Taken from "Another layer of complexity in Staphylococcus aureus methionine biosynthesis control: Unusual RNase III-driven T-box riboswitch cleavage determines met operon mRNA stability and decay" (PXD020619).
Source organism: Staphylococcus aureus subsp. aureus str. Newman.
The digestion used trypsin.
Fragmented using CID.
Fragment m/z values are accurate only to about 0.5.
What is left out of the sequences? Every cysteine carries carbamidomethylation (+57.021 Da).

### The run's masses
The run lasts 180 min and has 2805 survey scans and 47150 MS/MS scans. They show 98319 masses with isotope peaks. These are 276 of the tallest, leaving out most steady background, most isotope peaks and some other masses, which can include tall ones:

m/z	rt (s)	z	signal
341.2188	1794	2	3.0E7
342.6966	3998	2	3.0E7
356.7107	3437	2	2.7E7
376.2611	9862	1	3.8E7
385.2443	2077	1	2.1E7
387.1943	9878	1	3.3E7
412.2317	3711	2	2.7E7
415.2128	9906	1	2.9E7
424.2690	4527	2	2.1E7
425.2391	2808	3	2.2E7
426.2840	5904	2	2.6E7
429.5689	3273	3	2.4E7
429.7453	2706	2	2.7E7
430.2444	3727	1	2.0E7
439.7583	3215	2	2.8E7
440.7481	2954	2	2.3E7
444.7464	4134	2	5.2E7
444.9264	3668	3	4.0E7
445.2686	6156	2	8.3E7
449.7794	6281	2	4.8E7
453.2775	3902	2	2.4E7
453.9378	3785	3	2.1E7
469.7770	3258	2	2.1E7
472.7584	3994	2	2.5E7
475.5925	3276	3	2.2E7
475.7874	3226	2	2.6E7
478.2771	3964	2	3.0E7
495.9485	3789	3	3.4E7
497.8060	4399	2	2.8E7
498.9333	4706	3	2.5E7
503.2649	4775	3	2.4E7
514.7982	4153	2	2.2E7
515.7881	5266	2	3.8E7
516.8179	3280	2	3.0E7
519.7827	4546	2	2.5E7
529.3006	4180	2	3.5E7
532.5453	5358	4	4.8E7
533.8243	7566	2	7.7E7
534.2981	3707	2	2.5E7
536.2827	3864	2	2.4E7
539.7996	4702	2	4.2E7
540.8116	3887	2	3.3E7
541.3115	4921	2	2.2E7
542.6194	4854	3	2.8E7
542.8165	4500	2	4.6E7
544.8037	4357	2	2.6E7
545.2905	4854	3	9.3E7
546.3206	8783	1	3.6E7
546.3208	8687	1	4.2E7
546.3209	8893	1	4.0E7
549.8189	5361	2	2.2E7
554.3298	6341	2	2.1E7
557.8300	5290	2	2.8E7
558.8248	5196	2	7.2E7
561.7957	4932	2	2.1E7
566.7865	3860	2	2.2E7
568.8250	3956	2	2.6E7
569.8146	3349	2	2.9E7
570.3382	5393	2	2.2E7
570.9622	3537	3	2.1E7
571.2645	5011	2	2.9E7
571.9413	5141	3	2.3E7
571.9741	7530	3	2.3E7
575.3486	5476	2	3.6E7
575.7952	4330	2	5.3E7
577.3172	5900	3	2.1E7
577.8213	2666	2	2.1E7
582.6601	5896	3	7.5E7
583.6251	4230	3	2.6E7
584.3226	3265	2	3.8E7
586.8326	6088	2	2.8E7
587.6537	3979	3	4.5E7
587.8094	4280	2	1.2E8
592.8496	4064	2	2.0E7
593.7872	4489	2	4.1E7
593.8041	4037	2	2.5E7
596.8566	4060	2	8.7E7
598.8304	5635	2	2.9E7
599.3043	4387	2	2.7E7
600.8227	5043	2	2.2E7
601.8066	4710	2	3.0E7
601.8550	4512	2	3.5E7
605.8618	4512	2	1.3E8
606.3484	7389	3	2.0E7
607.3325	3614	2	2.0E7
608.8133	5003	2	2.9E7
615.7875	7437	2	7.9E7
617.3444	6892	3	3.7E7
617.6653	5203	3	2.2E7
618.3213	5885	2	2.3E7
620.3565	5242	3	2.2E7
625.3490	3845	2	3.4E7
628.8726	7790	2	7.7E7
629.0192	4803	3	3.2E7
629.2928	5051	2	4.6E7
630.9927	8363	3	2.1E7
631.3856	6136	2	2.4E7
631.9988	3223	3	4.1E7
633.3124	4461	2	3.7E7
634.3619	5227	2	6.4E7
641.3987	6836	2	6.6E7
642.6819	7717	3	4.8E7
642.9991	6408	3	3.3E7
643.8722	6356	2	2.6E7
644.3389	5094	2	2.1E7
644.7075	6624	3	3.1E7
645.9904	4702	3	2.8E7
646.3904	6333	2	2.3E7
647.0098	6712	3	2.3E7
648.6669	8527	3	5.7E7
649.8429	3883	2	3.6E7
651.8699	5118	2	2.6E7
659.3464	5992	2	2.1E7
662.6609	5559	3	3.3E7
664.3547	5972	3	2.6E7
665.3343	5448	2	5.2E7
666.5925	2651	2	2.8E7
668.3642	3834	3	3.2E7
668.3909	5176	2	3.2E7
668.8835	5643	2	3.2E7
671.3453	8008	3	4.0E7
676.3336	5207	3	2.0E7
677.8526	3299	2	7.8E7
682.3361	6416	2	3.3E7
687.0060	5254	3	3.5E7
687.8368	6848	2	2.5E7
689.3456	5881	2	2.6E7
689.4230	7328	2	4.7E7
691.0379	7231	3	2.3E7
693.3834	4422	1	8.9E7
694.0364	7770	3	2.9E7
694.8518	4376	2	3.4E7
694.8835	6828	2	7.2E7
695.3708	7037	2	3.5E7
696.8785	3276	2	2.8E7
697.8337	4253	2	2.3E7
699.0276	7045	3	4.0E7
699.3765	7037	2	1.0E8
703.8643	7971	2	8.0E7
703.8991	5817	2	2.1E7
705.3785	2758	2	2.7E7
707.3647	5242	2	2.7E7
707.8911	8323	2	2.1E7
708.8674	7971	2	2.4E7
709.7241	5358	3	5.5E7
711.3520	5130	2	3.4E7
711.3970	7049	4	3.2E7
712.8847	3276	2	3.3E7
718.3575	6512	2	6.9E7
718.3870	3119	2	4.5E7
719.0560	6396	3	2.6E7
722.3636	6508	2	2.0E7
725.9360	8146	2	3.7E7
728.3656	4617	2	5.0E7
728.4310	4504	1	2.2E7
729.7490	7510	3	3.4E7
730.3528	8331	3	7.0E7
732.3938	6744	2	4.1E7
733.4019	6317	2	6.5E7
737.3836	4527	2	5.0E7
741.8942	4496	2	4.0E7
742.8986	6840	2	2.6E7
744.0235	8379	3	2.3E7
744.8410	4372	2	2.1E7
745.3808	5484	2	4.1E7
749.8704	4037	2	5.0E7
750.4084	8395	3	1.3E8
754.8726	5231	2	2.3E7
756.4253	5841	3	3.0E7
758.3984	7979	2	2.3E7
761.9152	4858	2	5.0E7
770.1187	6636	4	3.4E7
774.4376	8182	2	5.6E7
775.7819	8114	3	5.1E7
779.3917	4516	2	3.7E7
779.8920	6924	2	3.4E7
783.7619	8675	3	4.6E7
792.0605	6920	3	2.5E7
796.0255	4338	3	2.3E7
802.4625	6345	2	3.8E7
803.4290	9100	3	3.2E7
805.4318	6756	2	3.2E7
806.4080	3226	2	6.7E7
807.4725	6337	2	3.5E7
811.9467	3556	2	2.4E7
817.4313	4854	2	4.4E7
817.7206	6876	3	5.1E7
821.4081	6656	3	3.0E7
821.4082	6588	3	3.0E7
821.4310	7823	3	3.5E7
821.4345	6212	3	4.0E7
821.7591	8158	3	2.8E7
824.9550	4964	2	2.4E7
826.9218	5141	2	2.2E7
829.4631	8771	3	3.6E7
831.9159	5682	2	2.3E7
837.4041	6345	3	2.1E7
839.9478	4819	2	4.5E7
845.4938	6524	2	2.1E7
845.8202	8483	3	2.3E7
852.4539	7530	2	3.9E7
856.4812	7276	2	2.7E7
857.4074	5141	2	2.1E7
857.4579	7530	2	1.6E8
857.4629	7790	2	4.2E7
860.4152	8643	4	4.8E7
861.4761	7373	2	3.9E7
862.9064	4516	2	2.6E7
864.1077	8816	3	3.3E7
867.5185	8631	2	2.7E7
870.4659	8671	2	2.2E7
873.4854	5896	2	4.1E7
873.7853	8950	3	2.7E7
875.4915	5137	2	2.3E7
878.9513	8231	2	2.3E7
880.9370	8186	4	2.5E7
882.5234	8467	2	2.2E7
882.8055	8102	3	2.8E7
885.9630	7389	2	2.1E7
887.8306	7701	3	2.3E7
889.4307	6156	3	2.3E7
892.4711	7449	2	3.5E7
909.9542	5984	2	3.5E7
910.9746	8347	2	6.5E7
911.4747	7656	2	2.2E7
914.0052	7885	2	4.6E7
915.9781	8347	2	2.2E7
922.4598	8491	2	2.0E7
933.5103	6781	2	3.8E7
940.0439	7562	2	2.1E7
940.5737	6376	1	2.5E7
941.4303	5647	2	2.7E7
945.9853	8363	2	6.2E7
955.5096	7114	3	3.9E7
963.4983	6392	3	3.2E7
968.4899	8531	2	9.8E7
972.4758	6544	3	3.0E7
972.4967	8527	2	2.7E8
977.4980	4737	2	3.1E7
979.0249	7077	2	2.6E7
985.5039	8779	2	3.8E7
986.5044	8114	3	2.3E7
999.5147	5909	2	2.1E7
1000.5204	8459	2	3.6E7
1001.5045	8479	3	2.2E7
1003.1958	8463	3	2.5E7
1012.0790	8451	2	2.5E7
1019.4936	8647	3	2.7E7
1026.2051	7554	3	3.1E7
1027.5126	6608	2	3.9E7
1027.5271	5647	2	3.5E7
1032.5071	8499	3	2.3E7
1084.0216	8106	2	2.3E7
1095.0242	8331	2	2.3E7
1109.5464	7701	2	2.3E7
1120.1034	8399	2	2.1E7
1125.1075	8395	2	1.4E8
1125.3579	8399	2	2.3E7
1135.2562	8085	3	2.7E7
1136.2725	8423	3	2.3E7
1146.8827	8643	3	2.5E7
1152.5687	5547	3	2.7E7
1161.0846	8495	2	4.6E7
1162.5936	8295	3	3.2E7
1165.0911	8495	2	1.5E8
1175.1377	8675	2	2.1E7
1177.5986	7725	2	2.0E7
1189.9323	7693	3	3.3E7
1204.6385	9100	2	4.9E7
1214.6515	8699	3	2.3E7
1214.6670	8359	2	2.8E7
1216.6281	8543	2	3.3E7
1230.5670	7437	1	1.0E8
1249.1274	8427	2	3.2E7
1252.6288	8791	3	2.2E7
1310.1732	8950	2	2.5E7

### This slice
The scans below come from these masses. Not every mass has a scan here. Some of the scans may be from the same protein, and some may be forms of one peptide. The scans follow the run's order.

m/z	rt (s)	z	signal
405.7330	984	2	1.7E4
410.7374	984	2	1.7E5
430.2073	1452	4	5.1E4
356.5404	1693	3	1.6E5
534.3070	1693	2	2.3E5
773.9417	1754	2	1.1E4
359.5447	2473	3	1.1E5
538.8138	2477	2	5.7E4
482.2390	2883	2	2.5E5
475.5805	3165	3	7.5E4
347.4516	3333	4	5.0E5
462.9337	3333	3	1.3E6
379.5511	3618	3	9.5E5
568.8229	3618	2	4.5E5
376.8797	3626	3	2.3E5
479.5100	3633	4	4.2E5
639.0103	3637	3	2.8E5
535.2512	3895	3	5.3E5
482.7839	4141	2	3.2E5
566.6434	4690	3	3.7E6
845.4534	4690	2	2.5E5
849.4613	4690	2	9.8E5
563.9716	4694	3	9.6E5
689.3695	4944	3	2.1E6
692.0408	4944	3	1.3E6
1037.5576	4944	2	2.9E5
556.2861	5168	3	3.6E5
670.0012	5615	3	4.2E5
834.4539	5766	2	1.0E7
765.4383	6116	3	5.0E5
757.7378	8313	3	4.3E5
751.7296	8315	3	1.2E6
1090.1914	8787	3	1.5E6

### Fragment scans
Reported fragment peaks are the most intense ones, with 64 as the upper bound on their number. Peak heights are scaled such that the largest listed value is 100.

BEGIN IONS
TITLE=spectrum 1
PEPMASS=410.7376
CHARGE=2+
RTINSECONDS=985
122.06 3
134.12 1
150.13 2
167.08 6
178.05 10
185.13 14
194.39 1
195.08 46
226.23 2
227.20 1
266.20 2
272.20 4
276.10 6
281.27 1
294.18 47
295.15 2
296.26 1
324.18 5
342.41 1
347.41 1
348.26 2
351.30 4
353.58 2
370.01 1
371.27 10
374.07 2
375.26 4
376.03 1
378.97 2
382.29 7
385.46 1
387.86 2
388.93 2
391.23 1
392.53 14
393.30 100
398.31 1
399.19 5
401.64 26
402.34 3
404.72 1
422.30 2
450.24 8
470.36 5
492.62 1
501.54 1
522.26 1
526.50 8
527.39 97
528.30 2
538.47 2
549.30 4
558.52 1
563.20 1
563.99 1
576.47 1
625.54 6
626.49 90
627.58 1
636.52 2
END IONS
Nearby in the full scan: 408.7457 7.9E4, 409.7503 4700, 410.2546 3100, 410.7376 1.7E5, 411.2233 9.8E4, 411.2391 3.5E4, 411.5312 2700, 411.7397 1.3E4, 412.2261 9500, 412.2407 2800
Call: GHVGVVSR(+10)
Estimated confidence: very strong, 99%
Other candidates: n/a
Source protein: Succinate--CoA ligase [ADP-forming] subunit alpha (sucD, P66866)
Peak identities: y5 = 527.39, y6 = 626.49, b3 = 294.18, b2 = 195.08, prec-H2O^2+ = 401.64, y1 = 185.13, y3 = 371.27, b2-NH3 = 178.05, b5 = 450.24, y7^2+ = 382.29, b3-H2O = 276.10, y4 = 470.36, b6 = 549.30, b4 = 351.30, y2 = 272.20, a5 = 422.30, y5 isotope = 528.30, y6 isotope = 627.58

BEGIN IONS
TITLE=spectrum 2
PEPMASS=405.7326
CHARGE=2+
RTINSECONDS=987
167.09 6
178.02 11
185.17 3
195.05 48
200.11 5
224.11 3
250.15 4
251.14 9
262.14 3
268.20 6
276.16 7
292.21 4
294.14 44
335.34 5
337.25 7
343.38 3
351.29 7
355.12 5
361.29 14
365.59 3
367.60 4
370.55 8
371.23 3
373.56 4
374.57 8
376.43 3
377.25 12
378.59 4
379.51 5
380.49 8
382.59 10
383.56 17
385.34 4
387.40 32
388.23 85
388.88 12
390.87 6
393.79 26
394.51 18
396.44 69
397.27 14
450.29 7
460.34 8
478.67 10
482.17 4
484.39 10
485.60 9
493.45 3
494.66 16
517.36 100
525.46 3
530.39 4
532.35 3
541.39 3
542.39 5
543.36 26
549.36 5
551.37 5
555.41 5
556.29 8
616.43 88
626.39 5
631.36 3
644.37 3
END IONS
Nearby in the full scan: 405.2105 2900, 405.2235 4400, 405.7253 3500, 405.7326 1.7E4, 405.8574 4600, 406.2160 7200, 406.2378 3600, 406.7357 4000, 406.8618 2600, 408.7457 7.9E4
Compared with scan 1, the neutral mass is about 10.01 Da lighter. The peaks in common include scan 1's b2, b3, b4, b5 and b6. Shifted by that mass: that scan's y2 to 262.14, y3 to 361.29, y4 to 460.34, y5 to 517.36, y6 to 616.43.
Call: GHVGVVSR
Estimated confidence: very strong, 99%
Other candidates: n/a
Source protein: Succinate--CoA ligase [ADP-forming] subunit alpha (sucD, P66866)
Peak identities: y5 = 517.36, y6 = 616.43, prec-H2O^2+ = 396.44, b2 = 195.05, b3 = 294.14, y3 = 361.29, y7^2+ = 377.25, y4 = 460.34, b3-H2O = 276.16, b4 = 351.29, b5 = 450.29, a2 = 167.09, b6 = 549.36, y2 = 262.14

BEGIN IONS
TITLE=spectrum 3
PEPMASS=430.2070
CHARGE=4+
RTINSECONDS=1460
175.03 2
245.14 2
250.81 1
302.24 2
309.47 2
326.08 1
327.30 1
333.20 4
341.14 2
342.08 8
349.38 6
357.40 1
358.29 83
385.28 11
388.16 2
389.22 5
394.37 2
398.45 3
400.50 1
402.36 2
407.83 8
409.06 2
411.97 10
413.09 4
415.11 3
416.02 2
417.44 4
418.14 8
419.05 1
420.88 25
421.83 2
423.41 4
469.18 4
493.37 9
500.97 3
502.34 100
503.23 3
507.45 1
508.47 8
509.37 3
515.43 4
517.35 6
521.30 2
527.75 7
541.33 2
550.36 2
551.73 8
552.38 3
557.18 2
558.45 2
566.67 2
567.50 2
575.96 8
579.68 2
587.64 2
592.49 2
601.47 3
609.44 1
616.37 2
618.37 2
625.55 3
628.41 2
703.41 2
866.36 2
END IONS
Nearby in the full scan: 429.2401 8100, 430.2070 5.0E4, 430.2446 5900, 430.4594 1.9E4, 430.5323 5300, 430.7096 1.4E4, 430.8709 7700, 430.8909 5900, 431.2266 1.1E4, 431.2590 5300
Call: HGGGCFSGKDPTKVDR
Estimated confidence: very strong, 99%
Other candidates: n/a
Source protein: S-adenosylmethionine synthase (metK, A6QHX0)
Peak identities: b10^2+ = 502.34, y6^2+ = 358.29, b10-H2O^2+ = 493.37, y9^2+ = 508.47, y10^2+ = 551.73, y4 = 517.35, y3 = 389.22, b5 = 469.18, y11^2+ = 625.55, y5 = 618.37

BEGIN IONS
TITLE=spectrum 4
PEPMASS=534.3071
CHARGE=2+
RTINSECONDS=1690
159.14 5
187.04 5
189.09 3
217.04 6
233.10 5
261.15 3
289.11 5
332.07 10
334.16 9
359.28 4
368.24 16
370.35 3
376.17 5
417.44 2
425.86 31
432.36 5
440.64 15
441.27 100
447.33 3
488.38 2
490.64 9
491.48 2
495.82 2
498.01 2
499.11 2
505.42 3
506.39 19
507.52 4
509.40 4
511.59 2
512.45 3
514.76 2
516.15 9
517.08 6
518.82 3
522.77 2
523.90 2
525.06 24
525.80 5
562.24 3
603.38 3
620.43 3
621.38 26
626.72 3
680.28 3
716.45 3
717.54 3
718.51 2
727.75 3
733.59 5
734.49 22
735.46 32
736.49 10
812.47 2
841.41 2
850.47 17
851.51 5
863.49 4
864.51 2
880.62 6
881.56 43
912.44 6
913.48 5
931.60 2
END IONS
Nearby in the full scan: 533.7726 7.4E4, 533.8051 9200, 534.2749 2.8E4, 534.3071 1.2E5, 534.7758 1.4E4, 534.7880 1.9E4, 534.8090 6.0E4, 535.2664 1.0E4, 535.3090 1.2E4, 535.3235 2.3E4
Call: SVFIDK(+8)NTK(+8)
Estimated confidence: very strong, 99%
Other candidates: n/a
Source protein: Succinate--CoA ligase [ADP-forming] subunit alpha (sucD, P66866)
Peak identities: y7^2+ = 441.27, y7 = 881.56, y5 = 621.38, y6 = 734.49, y4 = 506.39, b3 = 334.16, y8^2+ = 490.64, a2 = 159.14, b8 = 913.48, b2 = 187.04, y4 isotope = 507.52, y7-H2O = 863.49, b5 = 562.24, y6-NH3 = 717.54, y5-H2O = 603.38, y3 = 370.35, y6-H2O = 716.45, b4 = 447.33, b7 = 812.47, y6-NH3 isotope = 718.51, y4-H2O = 488.38

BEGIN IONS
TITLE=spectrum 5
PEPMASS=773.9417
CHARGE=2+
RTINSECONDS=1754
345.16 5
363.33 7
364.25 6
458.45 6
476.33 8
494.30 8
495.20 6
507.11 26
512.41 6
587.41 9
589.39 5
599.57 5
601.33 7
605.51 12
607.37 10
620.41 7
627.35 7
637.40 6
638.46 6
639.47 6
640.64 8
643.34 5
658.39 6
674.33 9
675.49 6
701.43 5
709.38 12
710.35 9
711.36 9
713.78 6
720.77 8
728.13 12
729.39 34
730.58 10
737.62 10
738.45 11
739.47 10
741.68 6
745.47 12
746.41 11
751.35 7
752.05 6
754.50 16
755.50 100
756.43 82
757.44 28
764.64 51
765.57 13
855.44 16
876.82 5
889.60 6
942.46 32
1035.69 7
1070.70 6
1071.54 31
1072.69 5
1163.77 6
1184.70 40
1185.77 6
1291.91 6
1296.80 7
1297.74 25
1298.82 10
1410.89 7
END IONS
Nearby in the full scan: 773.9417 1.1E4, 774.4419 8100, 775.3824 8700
Call: K(+8)IILESTNQQQTK(+8)
Estimated confidence: very strong, 99%
Other candidates: n/a
Source protein: Anthranilate synthase component 1 (trpE, A0A0H3KCM3)
Peak identities: prec-H2O^2+ = 764.64, y10 = 1184.70, y8 = 942.46, y9 = 1071.54, y11 = 1297.74, y6 = 754.50, y7 = 855.44, b5 = 605.51, y11 isotope = 1298.82, b5-H2O = 587.41, y4-H2O = 494.30, b4 = 476.33, y12 = 1410.89, b3 = 363.33, b9 = 1035.69, b10 = 1163.77, y10 isotope = 1185.77, y4 = 512.41, b4-H2O = 458.45, b8-H2O = 889.60, y9 isotope = 1072.69

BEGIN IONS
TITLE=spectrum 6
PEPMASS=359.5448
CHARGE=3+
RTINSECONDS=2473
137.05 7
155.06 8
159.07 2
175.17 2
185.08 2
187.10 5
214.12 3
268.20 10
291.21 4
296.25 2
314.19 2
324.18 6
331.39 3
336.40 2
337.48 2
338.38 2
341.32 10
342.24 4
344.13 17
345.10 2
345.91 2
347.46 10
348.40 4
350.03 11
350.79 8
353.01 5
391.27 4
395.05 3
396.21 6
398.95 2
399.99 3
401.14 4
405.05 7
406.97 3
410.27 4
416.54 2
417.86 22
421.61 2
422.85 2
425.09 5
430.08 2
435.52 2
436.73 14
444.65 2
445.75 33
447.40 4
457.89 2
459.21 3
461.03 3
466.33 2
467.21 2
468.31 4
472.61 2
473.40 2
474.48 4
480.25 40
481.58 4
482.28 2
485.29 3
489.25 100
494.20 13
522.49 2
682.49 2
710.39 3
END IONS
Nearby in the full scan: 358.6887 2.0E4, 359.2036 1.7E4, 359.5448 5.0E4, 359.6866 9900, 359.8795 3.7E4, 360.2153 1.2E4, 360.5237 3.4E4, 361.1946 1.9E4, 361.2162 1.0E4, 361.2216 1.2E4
Call: VSAHTLAELK(+8)
Estimated confidence: very strong, 99%
Other candidates: n/a
Source protein: Uncharacterized protein (NWMN_0984, A0A0H3KFR4)
Peak identities: y9^2+ = 489.25, y9-H2O^2+ = 480.25, y8^2+ = 445.75, y8-H2O^2+ = 436.73, y2 = 268.20, y1 = 155.06, b2 = 187.10, y4 = 468.31, y5^2+ = 291.21, y7^2+ = 410.27, b4 = 395.05, a2 = 159.07

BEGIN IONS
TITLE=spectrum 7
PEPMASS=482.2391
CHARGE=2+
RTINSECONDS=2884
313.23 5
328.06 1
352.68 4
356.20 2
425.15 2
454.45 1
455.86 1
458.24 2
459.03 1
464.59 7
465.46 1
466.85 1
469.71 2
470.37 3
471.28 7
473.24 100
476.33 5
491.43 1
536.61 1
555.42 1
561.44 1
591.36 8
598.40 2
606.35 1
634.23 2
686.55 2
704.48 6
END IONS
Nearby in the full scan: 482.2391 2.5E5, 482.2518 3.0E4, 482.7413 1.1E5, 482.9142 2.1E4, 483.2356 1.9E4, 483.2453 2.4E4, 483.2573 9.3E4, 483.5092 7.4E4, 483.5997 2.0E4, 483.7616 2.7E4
Call: QMLDYGTK(+8)
Estimated confidence: very strong, 99%
Other candidates: n/a
Source protein: Succinate--CoA ligase [ADP-forming] subunit alpha (sucD, P66866)
Peak identities: prec-H2O^2+ = 473.24, y5 = 591.36, b4-NH3 = 471.28, y6 = 704.48, y4 = 476.33, y3 = 313.23, y6^2+ = 352.68, b4-H2O = 470.37, b5-NH3 = 634.23, b3-NH3 = 356.20

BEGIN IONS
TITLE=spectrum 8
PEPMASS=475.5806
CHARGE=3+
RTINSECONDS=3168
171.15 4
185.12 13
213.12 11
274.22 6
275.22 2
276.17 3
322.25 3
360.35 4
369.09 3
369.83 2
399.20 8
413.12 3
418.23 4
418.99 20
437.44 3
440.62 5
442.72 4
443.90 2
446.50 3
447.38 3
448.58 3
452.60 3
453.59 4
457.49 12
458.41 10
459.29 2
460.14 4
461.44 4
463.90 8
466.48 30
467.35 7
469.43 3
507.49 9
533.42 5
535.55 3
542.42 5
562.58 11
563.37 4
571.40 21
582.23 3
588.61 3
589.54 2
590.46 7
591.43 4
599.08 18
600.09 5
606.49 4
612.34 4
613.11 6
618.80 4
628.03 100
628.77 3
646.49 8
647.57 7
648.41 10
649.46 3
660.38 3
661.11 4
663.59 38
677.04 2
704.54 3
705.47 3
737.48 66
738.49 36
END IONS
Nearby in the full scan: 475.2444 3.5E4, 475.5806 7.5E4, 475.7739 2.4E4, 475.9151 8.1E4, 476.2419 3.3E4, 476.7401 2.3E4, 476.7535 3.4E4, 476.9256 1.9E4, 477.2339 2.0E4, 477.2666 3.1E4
Call: VAIQTDAHDYVGK(+8)
Estimated confidence: weak, 40%
Other candidates: n/a
Source protein: Uncharacterized protein (NWMN_1761, A0A0H3KDM1), if the peptide is right
Peak identities: y11^2+ = 628.03, y12^2+ = 663.59, y10^2+ = 571.40, b8^2+ or y11^3+ = 418.99, y9^2+ = 507.49, b2 = 171.15

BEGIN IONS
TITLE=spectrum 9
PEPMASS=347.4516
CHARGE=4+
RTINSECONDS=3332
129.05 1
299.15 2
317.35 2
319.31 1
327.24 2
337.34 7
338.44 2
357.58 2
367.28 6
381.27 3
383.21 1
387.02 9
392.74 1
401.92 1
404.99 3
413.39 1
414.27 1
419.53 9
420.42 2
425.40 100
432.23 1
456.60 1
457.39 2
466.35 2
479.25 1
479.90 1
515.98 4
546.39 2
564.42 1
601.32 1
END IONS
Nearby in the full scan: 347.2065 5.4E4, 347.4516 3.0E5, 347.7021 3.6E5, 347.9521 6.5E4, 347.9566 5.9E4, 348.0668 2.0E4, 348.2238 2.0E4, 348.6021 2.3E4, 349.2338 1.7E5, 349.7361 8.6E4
Call: LDKVEELKDAVK
Estimated confidence: very strong, 99%
Other candidates: n/a
Source protein: S-adenosylmethionine synthase (metK, A6QHX0)
Peak identities: y11^3+ = 425.40, y11-H2O^3+ = 419.53, y10^3+ = 387.02, y6^2+ = 337.34, y9^2+ = 515.98, b3 = 357.58

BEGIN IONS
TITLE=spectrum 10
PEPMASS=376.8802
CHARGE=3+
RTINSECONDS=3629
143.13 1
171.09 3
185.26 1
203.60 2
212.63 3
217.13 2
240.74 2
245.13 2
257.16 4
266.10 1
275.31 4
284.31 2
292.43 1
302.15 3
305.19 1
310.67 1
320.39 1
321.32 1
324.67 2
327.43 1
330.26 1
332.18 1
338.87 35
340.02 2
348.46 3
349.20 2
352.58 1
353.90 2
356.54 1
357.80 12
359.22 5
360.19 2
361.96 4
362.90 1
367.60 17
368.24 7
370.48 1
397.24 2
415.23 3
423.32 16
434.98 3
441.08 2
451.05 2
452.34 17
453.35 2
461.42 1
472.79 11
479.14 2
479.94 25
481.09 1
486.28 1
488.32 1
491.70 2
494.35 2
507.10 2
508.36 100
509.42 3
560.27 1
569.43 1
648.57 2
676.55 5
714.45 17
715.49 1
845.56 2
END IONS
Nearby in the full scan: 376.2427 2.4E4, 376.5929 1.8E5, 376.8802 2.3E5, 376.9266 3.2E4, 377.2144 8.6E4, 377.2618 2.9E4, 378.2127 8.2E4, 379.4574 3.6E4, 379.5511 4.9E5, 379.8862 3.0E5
Call: IGIMPGYIHK
Estimated confidence: very strong, 99%
Other candidates: n/a
Source protein: Succinate--CoA ligase [ADP-forming] subunit alpha (sucD, P66866)
Peak identities: y9^2+ = 508.36, y8^2+ = 479.94, y6 = 714.45, y7^2+ or b8^2+ = 423.32, y6^2+ or b7-H2O^2+ = 357.80, b2 = 171.09, b4 = 415.23, b5-H2O = 494.35, y6 isotope = 715.49

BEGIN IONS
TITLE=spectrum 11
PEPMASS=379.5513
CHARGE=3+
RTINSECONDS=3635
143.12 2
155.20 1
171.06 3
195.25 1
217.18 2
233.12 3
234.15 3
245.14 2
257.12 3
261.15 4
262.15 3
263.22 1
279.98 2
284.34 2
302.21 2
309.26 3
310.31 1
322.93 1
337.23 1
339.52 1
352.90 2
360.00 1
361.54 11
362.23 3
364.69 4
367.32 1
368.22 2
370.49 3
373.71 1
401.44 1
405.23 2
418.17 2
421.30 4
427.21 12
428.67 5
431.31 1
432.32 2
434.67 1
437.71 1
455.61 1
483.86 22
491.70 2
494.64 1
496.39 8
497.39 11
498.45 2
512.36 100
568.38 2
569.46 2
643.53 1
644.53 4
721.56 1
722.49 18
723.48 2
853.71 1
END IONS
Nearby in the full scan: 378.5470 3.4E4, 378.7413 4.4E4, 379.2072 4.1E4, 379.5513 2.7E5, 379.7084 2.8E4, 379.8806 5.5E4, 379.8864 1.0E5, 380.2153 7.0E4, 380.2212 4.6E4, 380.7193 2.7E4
Relative to scan 10, this peptide measures about 8.01 Da heavier. The peaks in common include scan 10's b2. Moved by the same mass, divided by the ion's charge: scan 10's y6 to 722.49, y8^2+ to 483.86.
Call: IGIMPGYIHK(+8)
Estimated confidence: very strong, 99%
Other candidates: n/a
Source protein: Succinate--CoA ligase [ADP-forming] subunit alpha (sucD, P66866)
Peak identities: b5 or y9^2+ = 512.36, y8^2+ = 483.86, y6 = 722.49, y7^2+ = 427.21, y6^2+ = 361.54, b2 = 171.06, b3 = 284.34, y6 isotope = 723.48

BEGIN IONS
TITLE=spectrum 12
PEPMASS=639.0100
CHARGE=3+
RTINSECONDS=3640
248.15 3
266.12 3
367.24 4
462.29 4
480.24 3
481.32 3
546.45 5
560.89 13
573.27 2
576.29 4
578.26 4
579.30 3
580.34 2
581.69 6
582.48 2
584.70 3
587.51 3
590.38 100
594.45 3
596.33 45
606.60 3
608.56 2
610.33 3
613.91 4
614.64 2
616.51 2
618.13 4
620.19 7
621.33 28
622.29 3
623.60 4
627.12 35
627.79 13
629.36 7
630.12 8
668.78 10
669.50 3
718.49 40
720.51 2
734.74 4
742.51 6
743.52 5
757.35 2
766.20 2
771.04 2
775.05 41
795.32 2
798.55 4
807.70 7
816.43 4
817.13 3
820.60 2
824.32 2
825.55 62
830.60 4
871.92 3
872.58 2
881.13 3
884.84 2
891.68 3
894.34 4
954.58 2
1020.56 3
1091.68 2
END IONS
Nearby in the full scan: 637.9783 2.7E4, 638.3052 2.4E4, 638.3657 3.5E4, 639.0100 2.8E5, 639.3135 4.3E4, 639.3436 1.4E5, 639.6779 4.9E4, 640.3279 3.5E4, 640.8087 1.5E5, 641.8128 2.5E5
Call: GAHTIVTDR(+10)PDLAQQFK(+8)
Estimated confidence: very strong, 99%
Other candidates: n/a
Source protein: Uncharacterized protein (NWMN_0984, A0A0H3KFR4)
Peak identities: y14^2+ = 825.55, y15^3+ = 596.33, y13^2+ = 775.05, y12^2+ = 718.49, y9^2+ = 560.89, y11^2+ = 668.78, y5 = 629.36, y6 = 742.51, b4 = 367.24, b5-H2O = 462.29, b5 = 480.24, b3 = 266.12, b16^2+ = 881.13, b3-H2O = 248.15, b8 = 795.32, y8 = 954.58

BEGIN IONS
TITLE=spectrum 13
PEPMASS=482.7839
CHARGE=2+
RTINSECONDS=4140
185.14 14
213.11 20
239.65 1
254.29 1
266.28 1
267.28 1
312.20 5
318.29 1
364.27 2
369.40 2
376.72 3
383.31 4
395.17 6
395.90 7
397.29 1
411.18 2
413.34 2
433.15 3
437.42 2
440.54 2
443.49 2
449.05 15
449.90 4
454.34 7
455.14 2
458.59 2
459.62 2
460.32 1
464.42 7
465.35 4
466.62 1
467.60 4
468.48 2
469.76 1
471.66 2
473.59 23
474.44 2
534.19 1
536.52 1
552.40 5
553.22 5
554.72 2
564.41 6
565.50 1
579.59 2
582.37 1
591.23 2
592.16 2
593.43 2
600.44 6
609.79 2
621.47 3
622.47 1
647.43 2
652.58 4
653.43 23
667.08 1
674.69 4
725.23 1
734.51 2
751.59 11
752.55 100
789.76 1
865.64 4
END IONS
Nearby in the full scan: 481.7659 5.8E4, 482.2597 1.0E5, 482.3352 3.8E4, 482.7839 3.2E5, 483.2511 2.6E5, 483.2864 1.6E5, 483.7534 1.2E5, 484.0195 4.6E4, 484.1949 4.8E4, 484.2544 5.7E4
Call: VLVTSFYK(+8)
Estimated confidence: very strong, 99%
Other candidates: n/a
Source protein: Uncharacterized protein (NWMN_0984, A0A0H3KFR4)
Peak identities: y6 = 752.55, y5 = 653.43, prec-H2O^2+ = 473.59, b2 = 213.11, a2 = 185.14, y4 = 552.40, b3 = 312.20, y7 = 865.64, b4 = 413.34

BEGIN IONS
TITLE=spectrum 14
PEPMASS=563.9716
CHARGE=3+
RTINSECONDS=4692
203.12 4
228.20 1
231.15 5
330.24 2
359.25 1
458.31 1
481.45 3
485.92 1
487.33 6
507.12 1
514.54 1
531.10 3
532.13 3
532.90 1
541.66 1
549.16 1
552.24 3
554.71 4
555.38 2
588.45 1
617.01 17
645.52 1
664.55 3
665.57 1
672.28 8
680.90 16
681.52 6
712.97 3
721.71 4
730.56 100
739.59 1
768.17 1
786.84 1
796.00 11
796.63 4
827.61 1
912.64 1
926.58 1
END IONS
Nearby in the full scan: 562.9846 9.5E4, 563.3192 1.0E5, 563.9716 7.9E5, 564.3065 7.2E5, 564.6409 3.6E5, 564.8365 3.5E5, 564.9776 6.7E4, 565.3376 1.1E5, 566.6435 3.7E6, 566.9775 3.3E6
Call: VMVQGITGSTALFHTK
Estimated confidence: very strong, 99%
Other candidates: n/a
Source protein: Succinate--CoA ligase [ADP-forming] subunit alpha (sucD, P66866)
Peak identities: y14^2+ = 730.56, y12^2+ = 617.01, y13^2+ = 680.90, y15^2+ = 796.00, y13-H2O^2+ or y13-NH3^2+ = 672.28, a2 = 203.12, y15^3+ = 531.10, b14-H2O^2+ = 712.97

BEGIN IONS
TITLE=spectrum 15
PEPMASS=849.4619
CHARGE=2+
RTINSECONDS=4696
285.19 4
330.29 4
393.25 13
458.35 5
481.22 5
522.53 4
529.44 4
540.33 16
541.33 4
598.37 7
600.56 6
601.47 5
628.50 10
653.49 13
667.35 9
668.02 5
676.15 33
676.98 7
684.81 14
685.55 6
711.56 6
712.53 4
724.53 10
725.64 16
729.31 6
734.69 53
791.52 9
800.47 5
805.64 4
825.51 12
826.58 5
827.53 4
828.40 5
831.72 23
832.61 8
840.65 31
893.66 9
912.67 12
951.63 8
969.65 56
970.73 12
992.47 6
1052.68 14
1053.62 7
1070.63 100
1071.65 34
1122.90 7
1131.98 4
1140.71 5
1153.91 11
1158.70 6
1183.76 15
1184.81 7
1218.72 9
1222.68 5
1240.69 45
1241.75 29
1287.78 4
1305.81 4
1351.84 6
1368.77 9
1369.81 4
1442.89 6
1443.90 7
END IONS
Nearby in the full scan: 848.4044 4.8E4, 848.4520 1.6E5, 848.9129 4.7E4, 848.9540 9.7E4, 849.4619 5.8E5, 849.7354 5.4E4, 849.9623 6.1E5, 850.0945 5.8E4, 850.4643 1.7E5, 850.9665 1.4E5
Call: VMVQGITGSTALFHTK(+8)
Estimated confidence: very strong, 99%
Other candidates: n/a
Source protein: Succinate--CoA ligase [ADP-forming] subunit alpha (sucD, P66866)
Peak identities: y10 = 1070.63, y9 = 969.65, y14^2+ = 734.69, y12 = 1240.69, y10 isotope = 1071.65, y13-H2O^2+ = 676.15, prec-H2O^2+ = 840.65, y12 isotope = 1241.75, y4 = 540.33, y14-H2O^2+ = 725.64, y11 = 1183.76, y10-H2O = 1052.68, y5 = 653.49, y3 = 393.25, y8 = 912.67, y9 isotope = 970.73, y7 = 825.51, y6 = 724.53, b6 = 628.50, y13 = 1368.77, y9-H2O = 951.63, y11 isotope = 1184.81, b14 isotope = 1443.90, b7-H2O = 711.56, a6 = 600.56, b14 = 1442.89, y13-NH3 = 1351.84, b12 = 1158.70, b12-H2O = 1140.71, b4 = 458.35, y12-H2O = 1222.68, y7 isotope = 826.58, b13 = 1305.81, y13 isotope = 1369.81, y4 isotope = 541.33, b13-H2O = 1287.78, b3 = 330.29

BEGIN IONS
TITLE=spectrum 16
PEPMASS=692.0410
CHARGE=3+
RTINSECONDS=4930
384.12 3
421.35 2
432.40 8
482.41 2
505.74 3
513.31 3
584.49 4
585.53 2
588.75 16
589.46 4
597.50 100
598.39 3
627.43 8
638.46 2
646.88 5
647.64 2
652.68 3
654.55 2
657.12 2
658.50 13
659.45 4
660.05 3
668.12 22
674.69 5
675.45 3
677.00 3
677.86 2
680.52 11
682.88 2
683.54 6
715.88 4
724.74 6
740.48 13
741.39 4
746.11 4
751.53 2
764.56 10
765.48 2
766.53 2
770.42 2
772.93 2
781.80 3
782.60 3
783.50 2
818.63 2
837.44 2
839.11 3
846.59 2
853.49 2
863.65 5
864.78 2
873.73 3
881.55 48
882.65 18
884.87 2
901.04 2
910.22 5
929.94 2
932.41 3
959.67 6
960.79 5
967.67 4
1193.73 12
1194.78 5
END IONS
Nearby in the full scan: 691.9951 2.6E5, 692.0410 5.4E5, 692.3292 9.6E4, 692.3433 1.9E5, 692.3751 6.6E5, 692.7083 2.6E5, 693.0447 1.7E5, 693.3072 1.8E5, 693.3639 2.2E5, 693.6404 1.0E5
Call: AHVIYPTVPENLINEQTK(+8)
Estimated confidence: very strong, 99%
Other candidates: n/a
Source protein: S-adenosylmethionine synthase (metK, A6QHX0)
Peak identities: y10^2+ = 597.50, b8 = 881.55, b12^2+ = 668.12, b8 isotope = 882.65, y10-H2O^2+ or y10-NH3^2+ = 588.75, y6 = 740.48, y10 = 1193.73, b7-H2O = 764.56, y5 = 627.43, b8-H2O^2+ = 432.40, b8-H2O = 863.65, y10 isotope = 1194.78, y11^2+ = 646.88, b16^2+ = 910.22, y13^2+ = 746.11, y8 = 967.67, y6 isotope = 741.39, b5 = 584.49, y4 = 513.31, b4 = 421.35, b8-H2O isotope = 864.78, b7-H2O isotope = 765.48

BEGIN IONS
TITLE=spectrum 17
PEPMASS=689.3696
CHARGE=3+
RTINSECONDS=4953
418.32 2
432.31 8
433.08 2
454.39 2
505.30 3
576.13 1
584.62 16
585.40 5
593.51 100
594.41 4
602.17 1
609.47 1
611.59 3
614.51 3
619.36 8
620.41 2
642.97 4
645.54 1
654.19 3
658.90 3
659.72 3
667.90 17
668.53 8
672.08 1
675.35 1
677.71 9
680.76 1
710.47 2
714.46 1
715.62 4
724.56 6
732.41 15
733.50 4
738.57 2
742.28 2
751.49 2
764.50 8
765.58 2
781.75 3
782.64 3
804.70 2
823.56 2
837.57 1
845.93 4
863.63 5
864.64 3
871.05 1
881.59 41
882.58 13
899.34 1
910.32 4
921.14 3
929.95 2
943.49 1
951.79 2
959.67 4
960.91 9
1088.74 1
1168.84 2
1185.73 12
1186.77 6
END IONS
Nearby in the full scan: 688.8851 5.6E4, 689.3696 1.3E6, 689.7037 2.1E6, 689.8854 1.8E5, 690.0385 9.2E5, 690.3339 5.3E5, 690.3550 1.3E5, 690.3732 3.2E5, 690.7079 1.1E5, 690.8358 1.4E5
Against scan 16, the neutral mass is about 8.01 Da lighter. The peaks in common include scan 16's b8, b12^2+ and b16^2+. Shifted by that mass: scan 16's y4 to 505.30, y5 to 619.36, y6 to 732.41, y8 to 959.67, y10 to 1185.73.
Call: AHVIYPTVPENLINEQTK
Estimated confidence: very strong, 99%
Other candidates: n/a
Source protein: S-adenosylmethionine synthase (metK, A6QHX0)
Peak identities: y10^2+ = 593.51, b8 = 881.59, b12^2+ = 667.90, b5 or y10-H2O^2+ = 584.62, y6 = 732.41, b8 isotope = 882.58, y10 = 1185.73, b17^2+ = 960.91, y5 = 619.36, b7-H2O = 764.50, y10 isotope = 1186.77, b13^2+ = 724.56, b8-H2O = 863.63, y6 isotope = 733.50, y8 = 959.67, b16^2+ = 910.32, y11^2+ = 642.97, b7 = 782.64, b14^2+ = 781.75, b8-H2O isotope = 864.64, b11^2+ = 611.59, y4 = 505.30, b17-H2O^2+ = 951.79, y5 isotope = 620.41, b7-H2O isotope = 765.58

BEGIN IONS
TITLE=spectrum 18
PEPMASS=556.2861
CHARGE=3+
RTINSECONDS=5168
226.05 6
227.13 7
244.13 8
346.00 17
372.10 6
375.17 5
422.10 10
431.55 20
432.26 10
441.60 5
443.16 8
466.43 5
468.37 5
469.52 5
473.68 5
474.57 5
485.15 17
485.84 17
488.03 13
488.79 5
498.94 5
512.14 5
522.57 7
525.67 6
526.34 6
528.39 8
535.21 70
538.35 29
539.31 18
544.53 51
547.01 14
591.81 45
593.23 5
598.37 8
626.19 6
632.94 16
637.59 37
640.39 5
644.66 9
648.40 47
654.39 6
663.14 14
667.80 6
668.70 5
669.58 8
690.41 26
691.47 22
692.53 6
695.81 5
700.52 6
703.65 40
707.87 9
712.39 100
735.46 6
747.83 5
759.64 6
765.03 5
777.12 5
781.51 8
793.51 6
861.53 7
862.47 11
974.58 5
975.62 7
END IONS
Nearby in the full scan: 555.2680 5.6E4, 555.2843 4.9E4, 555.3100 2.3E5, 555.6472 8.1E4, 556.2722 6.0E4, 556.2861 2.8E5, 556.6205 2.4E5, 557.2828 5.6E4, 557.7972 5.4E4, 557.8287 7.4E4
Call: DQQLIVFHDATVDR(+10)
Estimated confidence: moderate, 80%
Other candidates: n/a
Source protein: Uncharacterized protein (NWMN_0984, A0A0H3KFR4), if the peptide is right
Peak identities: y12^2+ = 712.39, y9^2+ = 535.21, y11^2+ = 648.40, y10^2+ = 591.81, b4 = 485.15, y8^2+ = 485.84, b5 = 598.37, b2 = 244.13, b2-NH3 = 227.13, b3 = 372.10, b2-H2O = 226.05

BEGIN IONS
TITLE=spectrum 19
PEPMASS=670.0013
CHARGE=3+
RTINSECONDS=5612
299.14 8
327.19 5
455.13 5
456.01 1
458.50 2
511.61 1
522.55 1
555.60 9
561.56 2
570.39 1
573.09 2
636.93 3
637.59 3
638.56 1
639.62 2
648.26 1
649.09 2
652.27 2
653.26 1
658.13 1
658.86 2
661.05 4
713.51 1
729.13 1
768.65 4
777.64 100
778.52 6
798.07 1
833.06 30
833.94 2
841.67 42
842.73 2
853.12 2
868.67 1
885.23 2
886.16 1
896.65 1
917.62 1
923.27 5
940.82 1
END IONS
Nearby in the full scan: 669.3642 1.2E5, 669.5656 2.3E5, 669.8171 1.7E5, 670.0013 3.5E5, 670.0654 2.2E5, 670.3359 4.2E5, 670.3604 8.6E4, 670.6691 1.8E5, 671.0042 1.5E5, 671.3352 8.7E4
Call: YYQPLAQTFQMPTHFK(+8)
Estimated confidence: very strong, 99%
Other candidates: n/a
Source protein: Uncharacterized protein (NWMN_0984, A0A0H3KFR4)
Peak identities: y13^2+ = 777.64, y14^2+ = 841.67, y14-H2O^3+ = 555.60, a2 = 299.14, y15^2+ = 923.27, b3 = 455.13, b2 = 327.19, y10^2+ = 636.93, b3 isotope = 456.01

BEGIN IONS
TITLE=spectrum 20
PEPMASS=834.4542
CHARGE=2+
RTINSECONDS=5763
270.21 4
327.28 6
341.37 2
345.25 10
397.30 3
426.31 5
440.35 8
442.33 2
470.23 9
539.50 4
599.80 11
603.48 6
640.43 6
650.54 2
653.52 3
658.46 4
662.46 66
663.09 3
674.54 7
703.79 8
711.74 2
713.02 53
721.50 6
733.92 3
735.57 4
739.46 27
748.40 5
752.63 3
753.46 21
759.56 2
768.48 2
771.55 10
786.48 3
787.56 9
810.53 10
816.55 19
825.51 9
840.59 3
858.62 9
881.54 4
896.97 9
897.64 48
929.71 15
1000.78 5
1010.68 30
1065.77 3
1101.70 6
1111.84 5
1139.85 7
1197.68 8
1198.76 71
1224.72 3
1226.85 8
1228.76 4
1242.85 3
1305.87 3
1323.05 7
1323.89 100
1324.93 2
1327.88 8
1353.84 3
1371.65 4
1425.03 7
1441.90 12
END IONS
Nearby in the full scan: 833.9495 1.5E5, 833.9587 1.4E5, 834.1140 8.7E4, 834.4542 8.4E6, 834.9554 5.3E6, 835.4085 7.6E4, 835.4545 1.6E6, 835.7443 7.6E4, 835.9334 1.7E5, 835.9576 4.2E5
Call: TAATPSEIGSTLIEAAK(+8)
Estimated confidence: very strong, 99%
Other candidates: n/a
Source protein: Succinate--CoA ligase [ADP-forming] subunit alpha (sucD, P66866)
Peak identities: y13 = 1323.89, y13^2+ = 662.46, y14^2+ = 713.02, y9 = 897.64, y10 = 1010.68, y15-H2O^2+ = 739.46, b8-H2O or y7 = 753.46, b4 = 345.25, b9-H2O = 810.53, b8 = 771.55, prec-H2O^2+ = 825.51, y12 = 1226.85, y11 = 1139.85, b7-H2O = 640.43, b4-H2O = 327.28, a12 = 1101.70, y4 = 426.31, b7 = 658.46, y7-H2O = 735.57, y5 = 539.50, y8 = 840.59, y13-H2O = 1305.87, b14-H2O = 1353.84, b13-H2O = 1224.72, b13 = 1242.85, b5 = 442.33, y13 isotope = 1324.93

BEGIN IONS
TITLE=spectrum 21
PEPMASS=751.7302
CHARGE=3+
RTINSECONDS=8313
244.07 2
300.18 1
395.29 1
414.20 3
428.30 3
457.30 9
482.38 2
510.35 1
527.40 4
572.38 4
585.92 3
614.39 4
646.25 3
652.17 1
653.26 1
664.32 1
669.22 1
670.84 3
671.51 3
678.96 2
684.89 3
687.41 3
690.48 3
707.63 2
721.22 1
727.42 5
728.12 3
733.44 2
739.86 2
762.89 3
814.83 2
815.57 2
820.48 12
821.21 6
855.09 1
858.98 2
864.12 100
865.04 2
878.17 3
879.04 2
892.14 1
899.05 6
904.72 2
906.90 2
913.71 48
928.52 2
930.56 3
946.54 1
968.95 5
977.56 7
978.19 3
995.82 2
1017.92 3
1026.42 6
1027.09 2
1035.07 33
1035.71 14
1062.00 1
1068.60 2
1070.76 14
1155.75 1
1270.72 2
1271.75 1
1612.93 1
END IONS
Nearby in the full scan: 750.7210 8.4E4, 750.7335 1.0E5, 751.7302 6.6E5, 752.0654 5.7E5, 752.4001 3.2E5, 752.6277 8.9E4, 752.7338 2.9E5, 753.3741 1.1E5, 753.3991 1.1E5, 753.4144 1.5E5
Call: IADQVSDAILDAILKDDPNAR
Estimated confidence: very strong, 99%
Other candidates: n/a
Source protein: S-adenosylmethionine synthase (metK, A6QHX0)
Peak identities: y16^2+ = 864.12, y17^2+ = 913.71, y19^2+ = 1035.07, y20^2+ = 1070.76, y15^2+ = 820.48, y4 = 457.30, y18^2+ = 977.56, b17^2+ = 899.05, y13^2+ = 727.42, b5 = 527.40, y5 = 572.38, y12^2+ = 670.84, b4 = 428.30, y14^2+ = 762.89, y6 = 687.41, y19^3+ = 690.48, y7 = 815.57, y8 = 928.52, b3 = 300.18

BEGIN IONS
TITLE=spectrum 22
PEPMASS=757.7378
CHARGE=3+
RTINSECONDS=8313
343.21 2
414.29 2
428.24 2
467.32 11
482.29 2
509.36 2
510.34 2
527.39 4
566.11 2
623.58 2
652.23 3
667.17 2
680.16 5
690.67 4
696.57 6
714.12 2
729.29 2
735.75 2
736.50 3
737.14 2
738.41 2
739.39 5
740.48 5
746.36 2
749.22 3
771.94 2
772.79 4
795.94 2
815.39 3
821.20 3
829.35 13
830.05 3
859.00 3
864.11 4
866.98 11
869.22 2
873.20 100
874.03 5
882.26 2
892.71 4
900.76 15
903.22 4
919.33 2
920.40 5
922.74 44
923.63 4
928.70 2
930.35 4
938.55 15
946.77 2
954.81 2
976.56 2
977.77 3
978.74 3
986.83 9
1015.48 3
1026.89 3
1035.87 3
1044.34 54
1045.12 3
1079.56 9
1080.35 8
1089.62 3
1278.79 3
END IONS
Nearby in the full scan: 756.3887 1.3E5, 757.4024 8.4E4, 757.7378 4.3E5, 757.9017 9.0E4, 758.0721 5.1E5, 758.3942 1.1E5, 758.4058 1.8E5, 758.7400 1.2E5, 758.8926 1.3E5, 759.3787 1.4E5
Relative to scan 21, this peptide measures about 18.02 Da heavier. The peaks in common include that scan's b4 and b5. Shifted by that mass, divided by the ion's charge: that scan's y13^2+ to 736.50, y15^2+ to 829.35, y16^2+ to 873.20, y17^2+ to 922.74, y18^2+ to 986.83.
Call: IADQVSDAILDAILK(+8)DDPNAR(+10)
Estimated confidence: very strong, 99%
Other candidates: n/a
Source protein: S-adenosylmethionine synthase (metK, A6QHX0)
Peak identities: y16^2+ = 873.20, y19^2+ or b20^2+ = 1044.34, y17^2+ = 922.74, y15^2+ = 829.35, y4 = 467.32, y20^2+ = 1079.56, y18^2+ = 986.83, b5 = 527.39, b17^2+ = 903.22, y7-H2O = 815.39, y13^2+ = 736.50, y10^2+ = 566.11, b4 = 428.24

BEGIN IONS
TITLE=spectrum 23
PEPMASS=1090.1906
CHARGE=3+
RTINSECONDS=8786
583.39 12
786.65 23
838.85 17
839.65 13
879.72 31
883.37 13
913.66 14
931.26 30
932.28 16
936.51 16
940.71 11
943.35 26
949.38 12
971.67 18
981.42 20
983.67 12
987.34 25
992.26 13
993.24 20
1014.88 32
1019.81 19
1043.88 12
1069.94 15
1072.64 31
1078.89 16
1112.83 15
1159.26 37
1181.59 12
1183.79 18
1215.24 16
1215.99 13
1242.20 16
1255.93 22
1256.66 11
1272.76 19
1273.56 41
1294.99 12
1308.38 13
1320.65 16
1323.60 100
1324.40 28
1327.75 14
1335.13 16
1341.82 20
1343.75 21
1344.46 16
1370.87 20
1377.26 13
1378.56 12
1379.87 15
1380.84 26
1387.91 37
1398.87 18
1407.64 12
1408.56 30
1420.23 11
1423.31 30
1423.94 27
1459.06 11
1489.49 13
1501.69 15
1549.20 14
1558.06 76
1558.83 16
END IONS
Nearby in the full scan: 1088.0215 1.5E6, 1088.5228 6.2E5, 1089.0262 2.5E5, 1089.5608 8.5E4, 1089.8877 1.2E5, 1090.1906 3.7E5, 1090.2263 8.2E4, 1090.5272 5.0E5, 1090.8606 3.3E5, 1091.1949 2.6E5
Call: AFNEDDETK(+8)AVVMIGEIGGTAEEEAAEWIK(+8)
Estimated confidence: very strong, 99%
Other candidates: n/a
Source protein: Succinate--CoA ligase [ADP-forming] subunit alpha (sucD, P66866)
Peak identities: y12-H2O = 1323.60, b29^2+ = 1558.06, b16^2+ = 879.72, b27^2+ = 1408.56, b14^2+ = 786.65, b26^2+ = 1343.75, b19^2+ = 993.24, y12 = 1341.82, b24^2+ = 1272.76, y18^2+ = 971.67, b21^2+ = 1078.89, b12 = 1327.75, b25^2+ = 1308.38, y4 = 583.39, b20^2+ = 1043.88, y8 = 983.67

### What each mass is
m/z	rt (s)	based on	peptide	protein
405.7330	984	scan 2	GHVGVVSR	sucD
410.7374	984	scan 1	GHVGVVSR(+10)	sucD
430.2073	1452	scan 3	HGGGCFSGKDPTKVDR	metK
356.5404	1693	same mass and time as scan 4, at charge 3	SVFIDK(+8)NTK(+8)	sucD
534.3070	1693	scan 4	SVFIDK(+8)NTK(+8)	sucD
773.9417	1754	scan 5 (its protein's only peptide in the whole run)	K(+8)IILESTNQQQTK(+8)	trpE (rests on one peptide)
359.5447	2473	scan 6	VSAHTLAELK(+8)	Uncharacterized protein (A0A0H3KFR4)
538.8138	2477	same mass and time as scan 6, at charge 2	VSAHTLAELK(+8)	Uncharacterized protein (A0A0H3KFR4)
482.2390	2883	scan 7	QMLDYGTK(+8)	sucD
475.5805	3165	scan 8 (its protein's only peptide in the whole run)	VAIQTDAHDYVGK(+8) (only a guess)	Uncharacterized protein (A0A0H3KDM1), if the peptide is right (rests on one peptide)
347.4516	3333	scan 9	LDKVEELKDAVK	metK
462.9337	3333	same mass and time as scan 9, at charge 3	LDKVEELKDAVK	metK
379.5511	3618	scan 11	IGIMPGYIHK(+8)	sucD
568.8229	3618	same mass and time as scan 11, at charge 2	IGIMPGYIHK(+8)	sucD
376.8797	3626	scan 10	IGIMPGYIHK	sucD
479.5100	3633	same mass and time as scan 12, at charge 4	GAHTIVTDR(+10)PDLAQQFK(+8)	Uncharacterized protein (A0A0H3KFR4)
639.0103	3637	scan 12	GAHTIVTDR(+10)PDLAQQFK(+8)	Uncharacterized protein (A0A0H3KFR4)
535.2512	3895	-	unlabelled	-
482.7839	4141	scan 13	VLVTSFYK(+8)	Uncharacterized protein (A0A0H3KFR4)
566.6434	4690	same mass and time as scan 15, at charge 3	VMVQGITGSTALFHTK(+8)	sucD
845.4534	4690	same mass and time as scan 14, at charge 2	VMVQGITGSTALFHTK	sucD
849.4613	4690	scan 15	VMVQGITGSTALFHTK(+8)	sucD
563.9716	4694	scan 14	VMVQGITGSTALFHTK	sucD
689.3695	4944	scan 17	AHVIYPTVPENLINEQTK	metK
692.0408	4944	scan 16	AHVIYPTVPENLINEQTK(+8)	metK
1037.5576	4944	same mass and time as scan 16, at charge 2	AHVIYPTVPENLINEQTK(+8)	metK
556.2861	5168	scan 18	DQQLIVFHDATVDR(+10) (uncertain)	Uncharacterized protein (A0A0H3KFR4), if the peptide is right
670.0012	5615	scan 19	YYQPLAQTFQMPTHFK(+8)	Uncharacterized protein (A0A0H3KFR4)
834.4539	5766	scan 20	TAATPSEIGSTLIEAAK(+8)	sucD
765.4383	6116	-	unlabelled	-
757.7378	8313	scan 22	IADQVSDAILDAILK(+8)DDPNAR(+10)	metK
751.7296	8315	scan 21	IADQVSDAILDAILKDDPNAR	metK
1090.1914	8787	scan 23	AFNEDDETK(+8)AVVMIGEIGGTAEEEAAEWIK(+8)	sucD

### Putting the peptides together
- Scans 1, 2, 4, 7, 10, 11, 14, 15, 20 and 23: 7 peptides of Succinate--CoA ligase [ADP-forming] subunit alpha (sucD, P66866). These scans cover residues 2-34, 135-144, 146-153, 194-223 and 273-289 of its 302 residues.
- Scans 3, 9, 16, 17, 21 and 22: 4 peptides of S-adenosylmethionine synthase (metK, A6QHX0). These scans cover residues 21-41, 218-235, 271-286 and 386-397 of its 397 residues.
- Scans 6, 12, 13 and 19: 4 peptides of Uncharacterized protein (NWMN_0984, A0A0H3KFR4). These scans cover residues 107-116, 189-196, 233-248 and 286-302 of its 308 residues. Scan 18 may belong here too.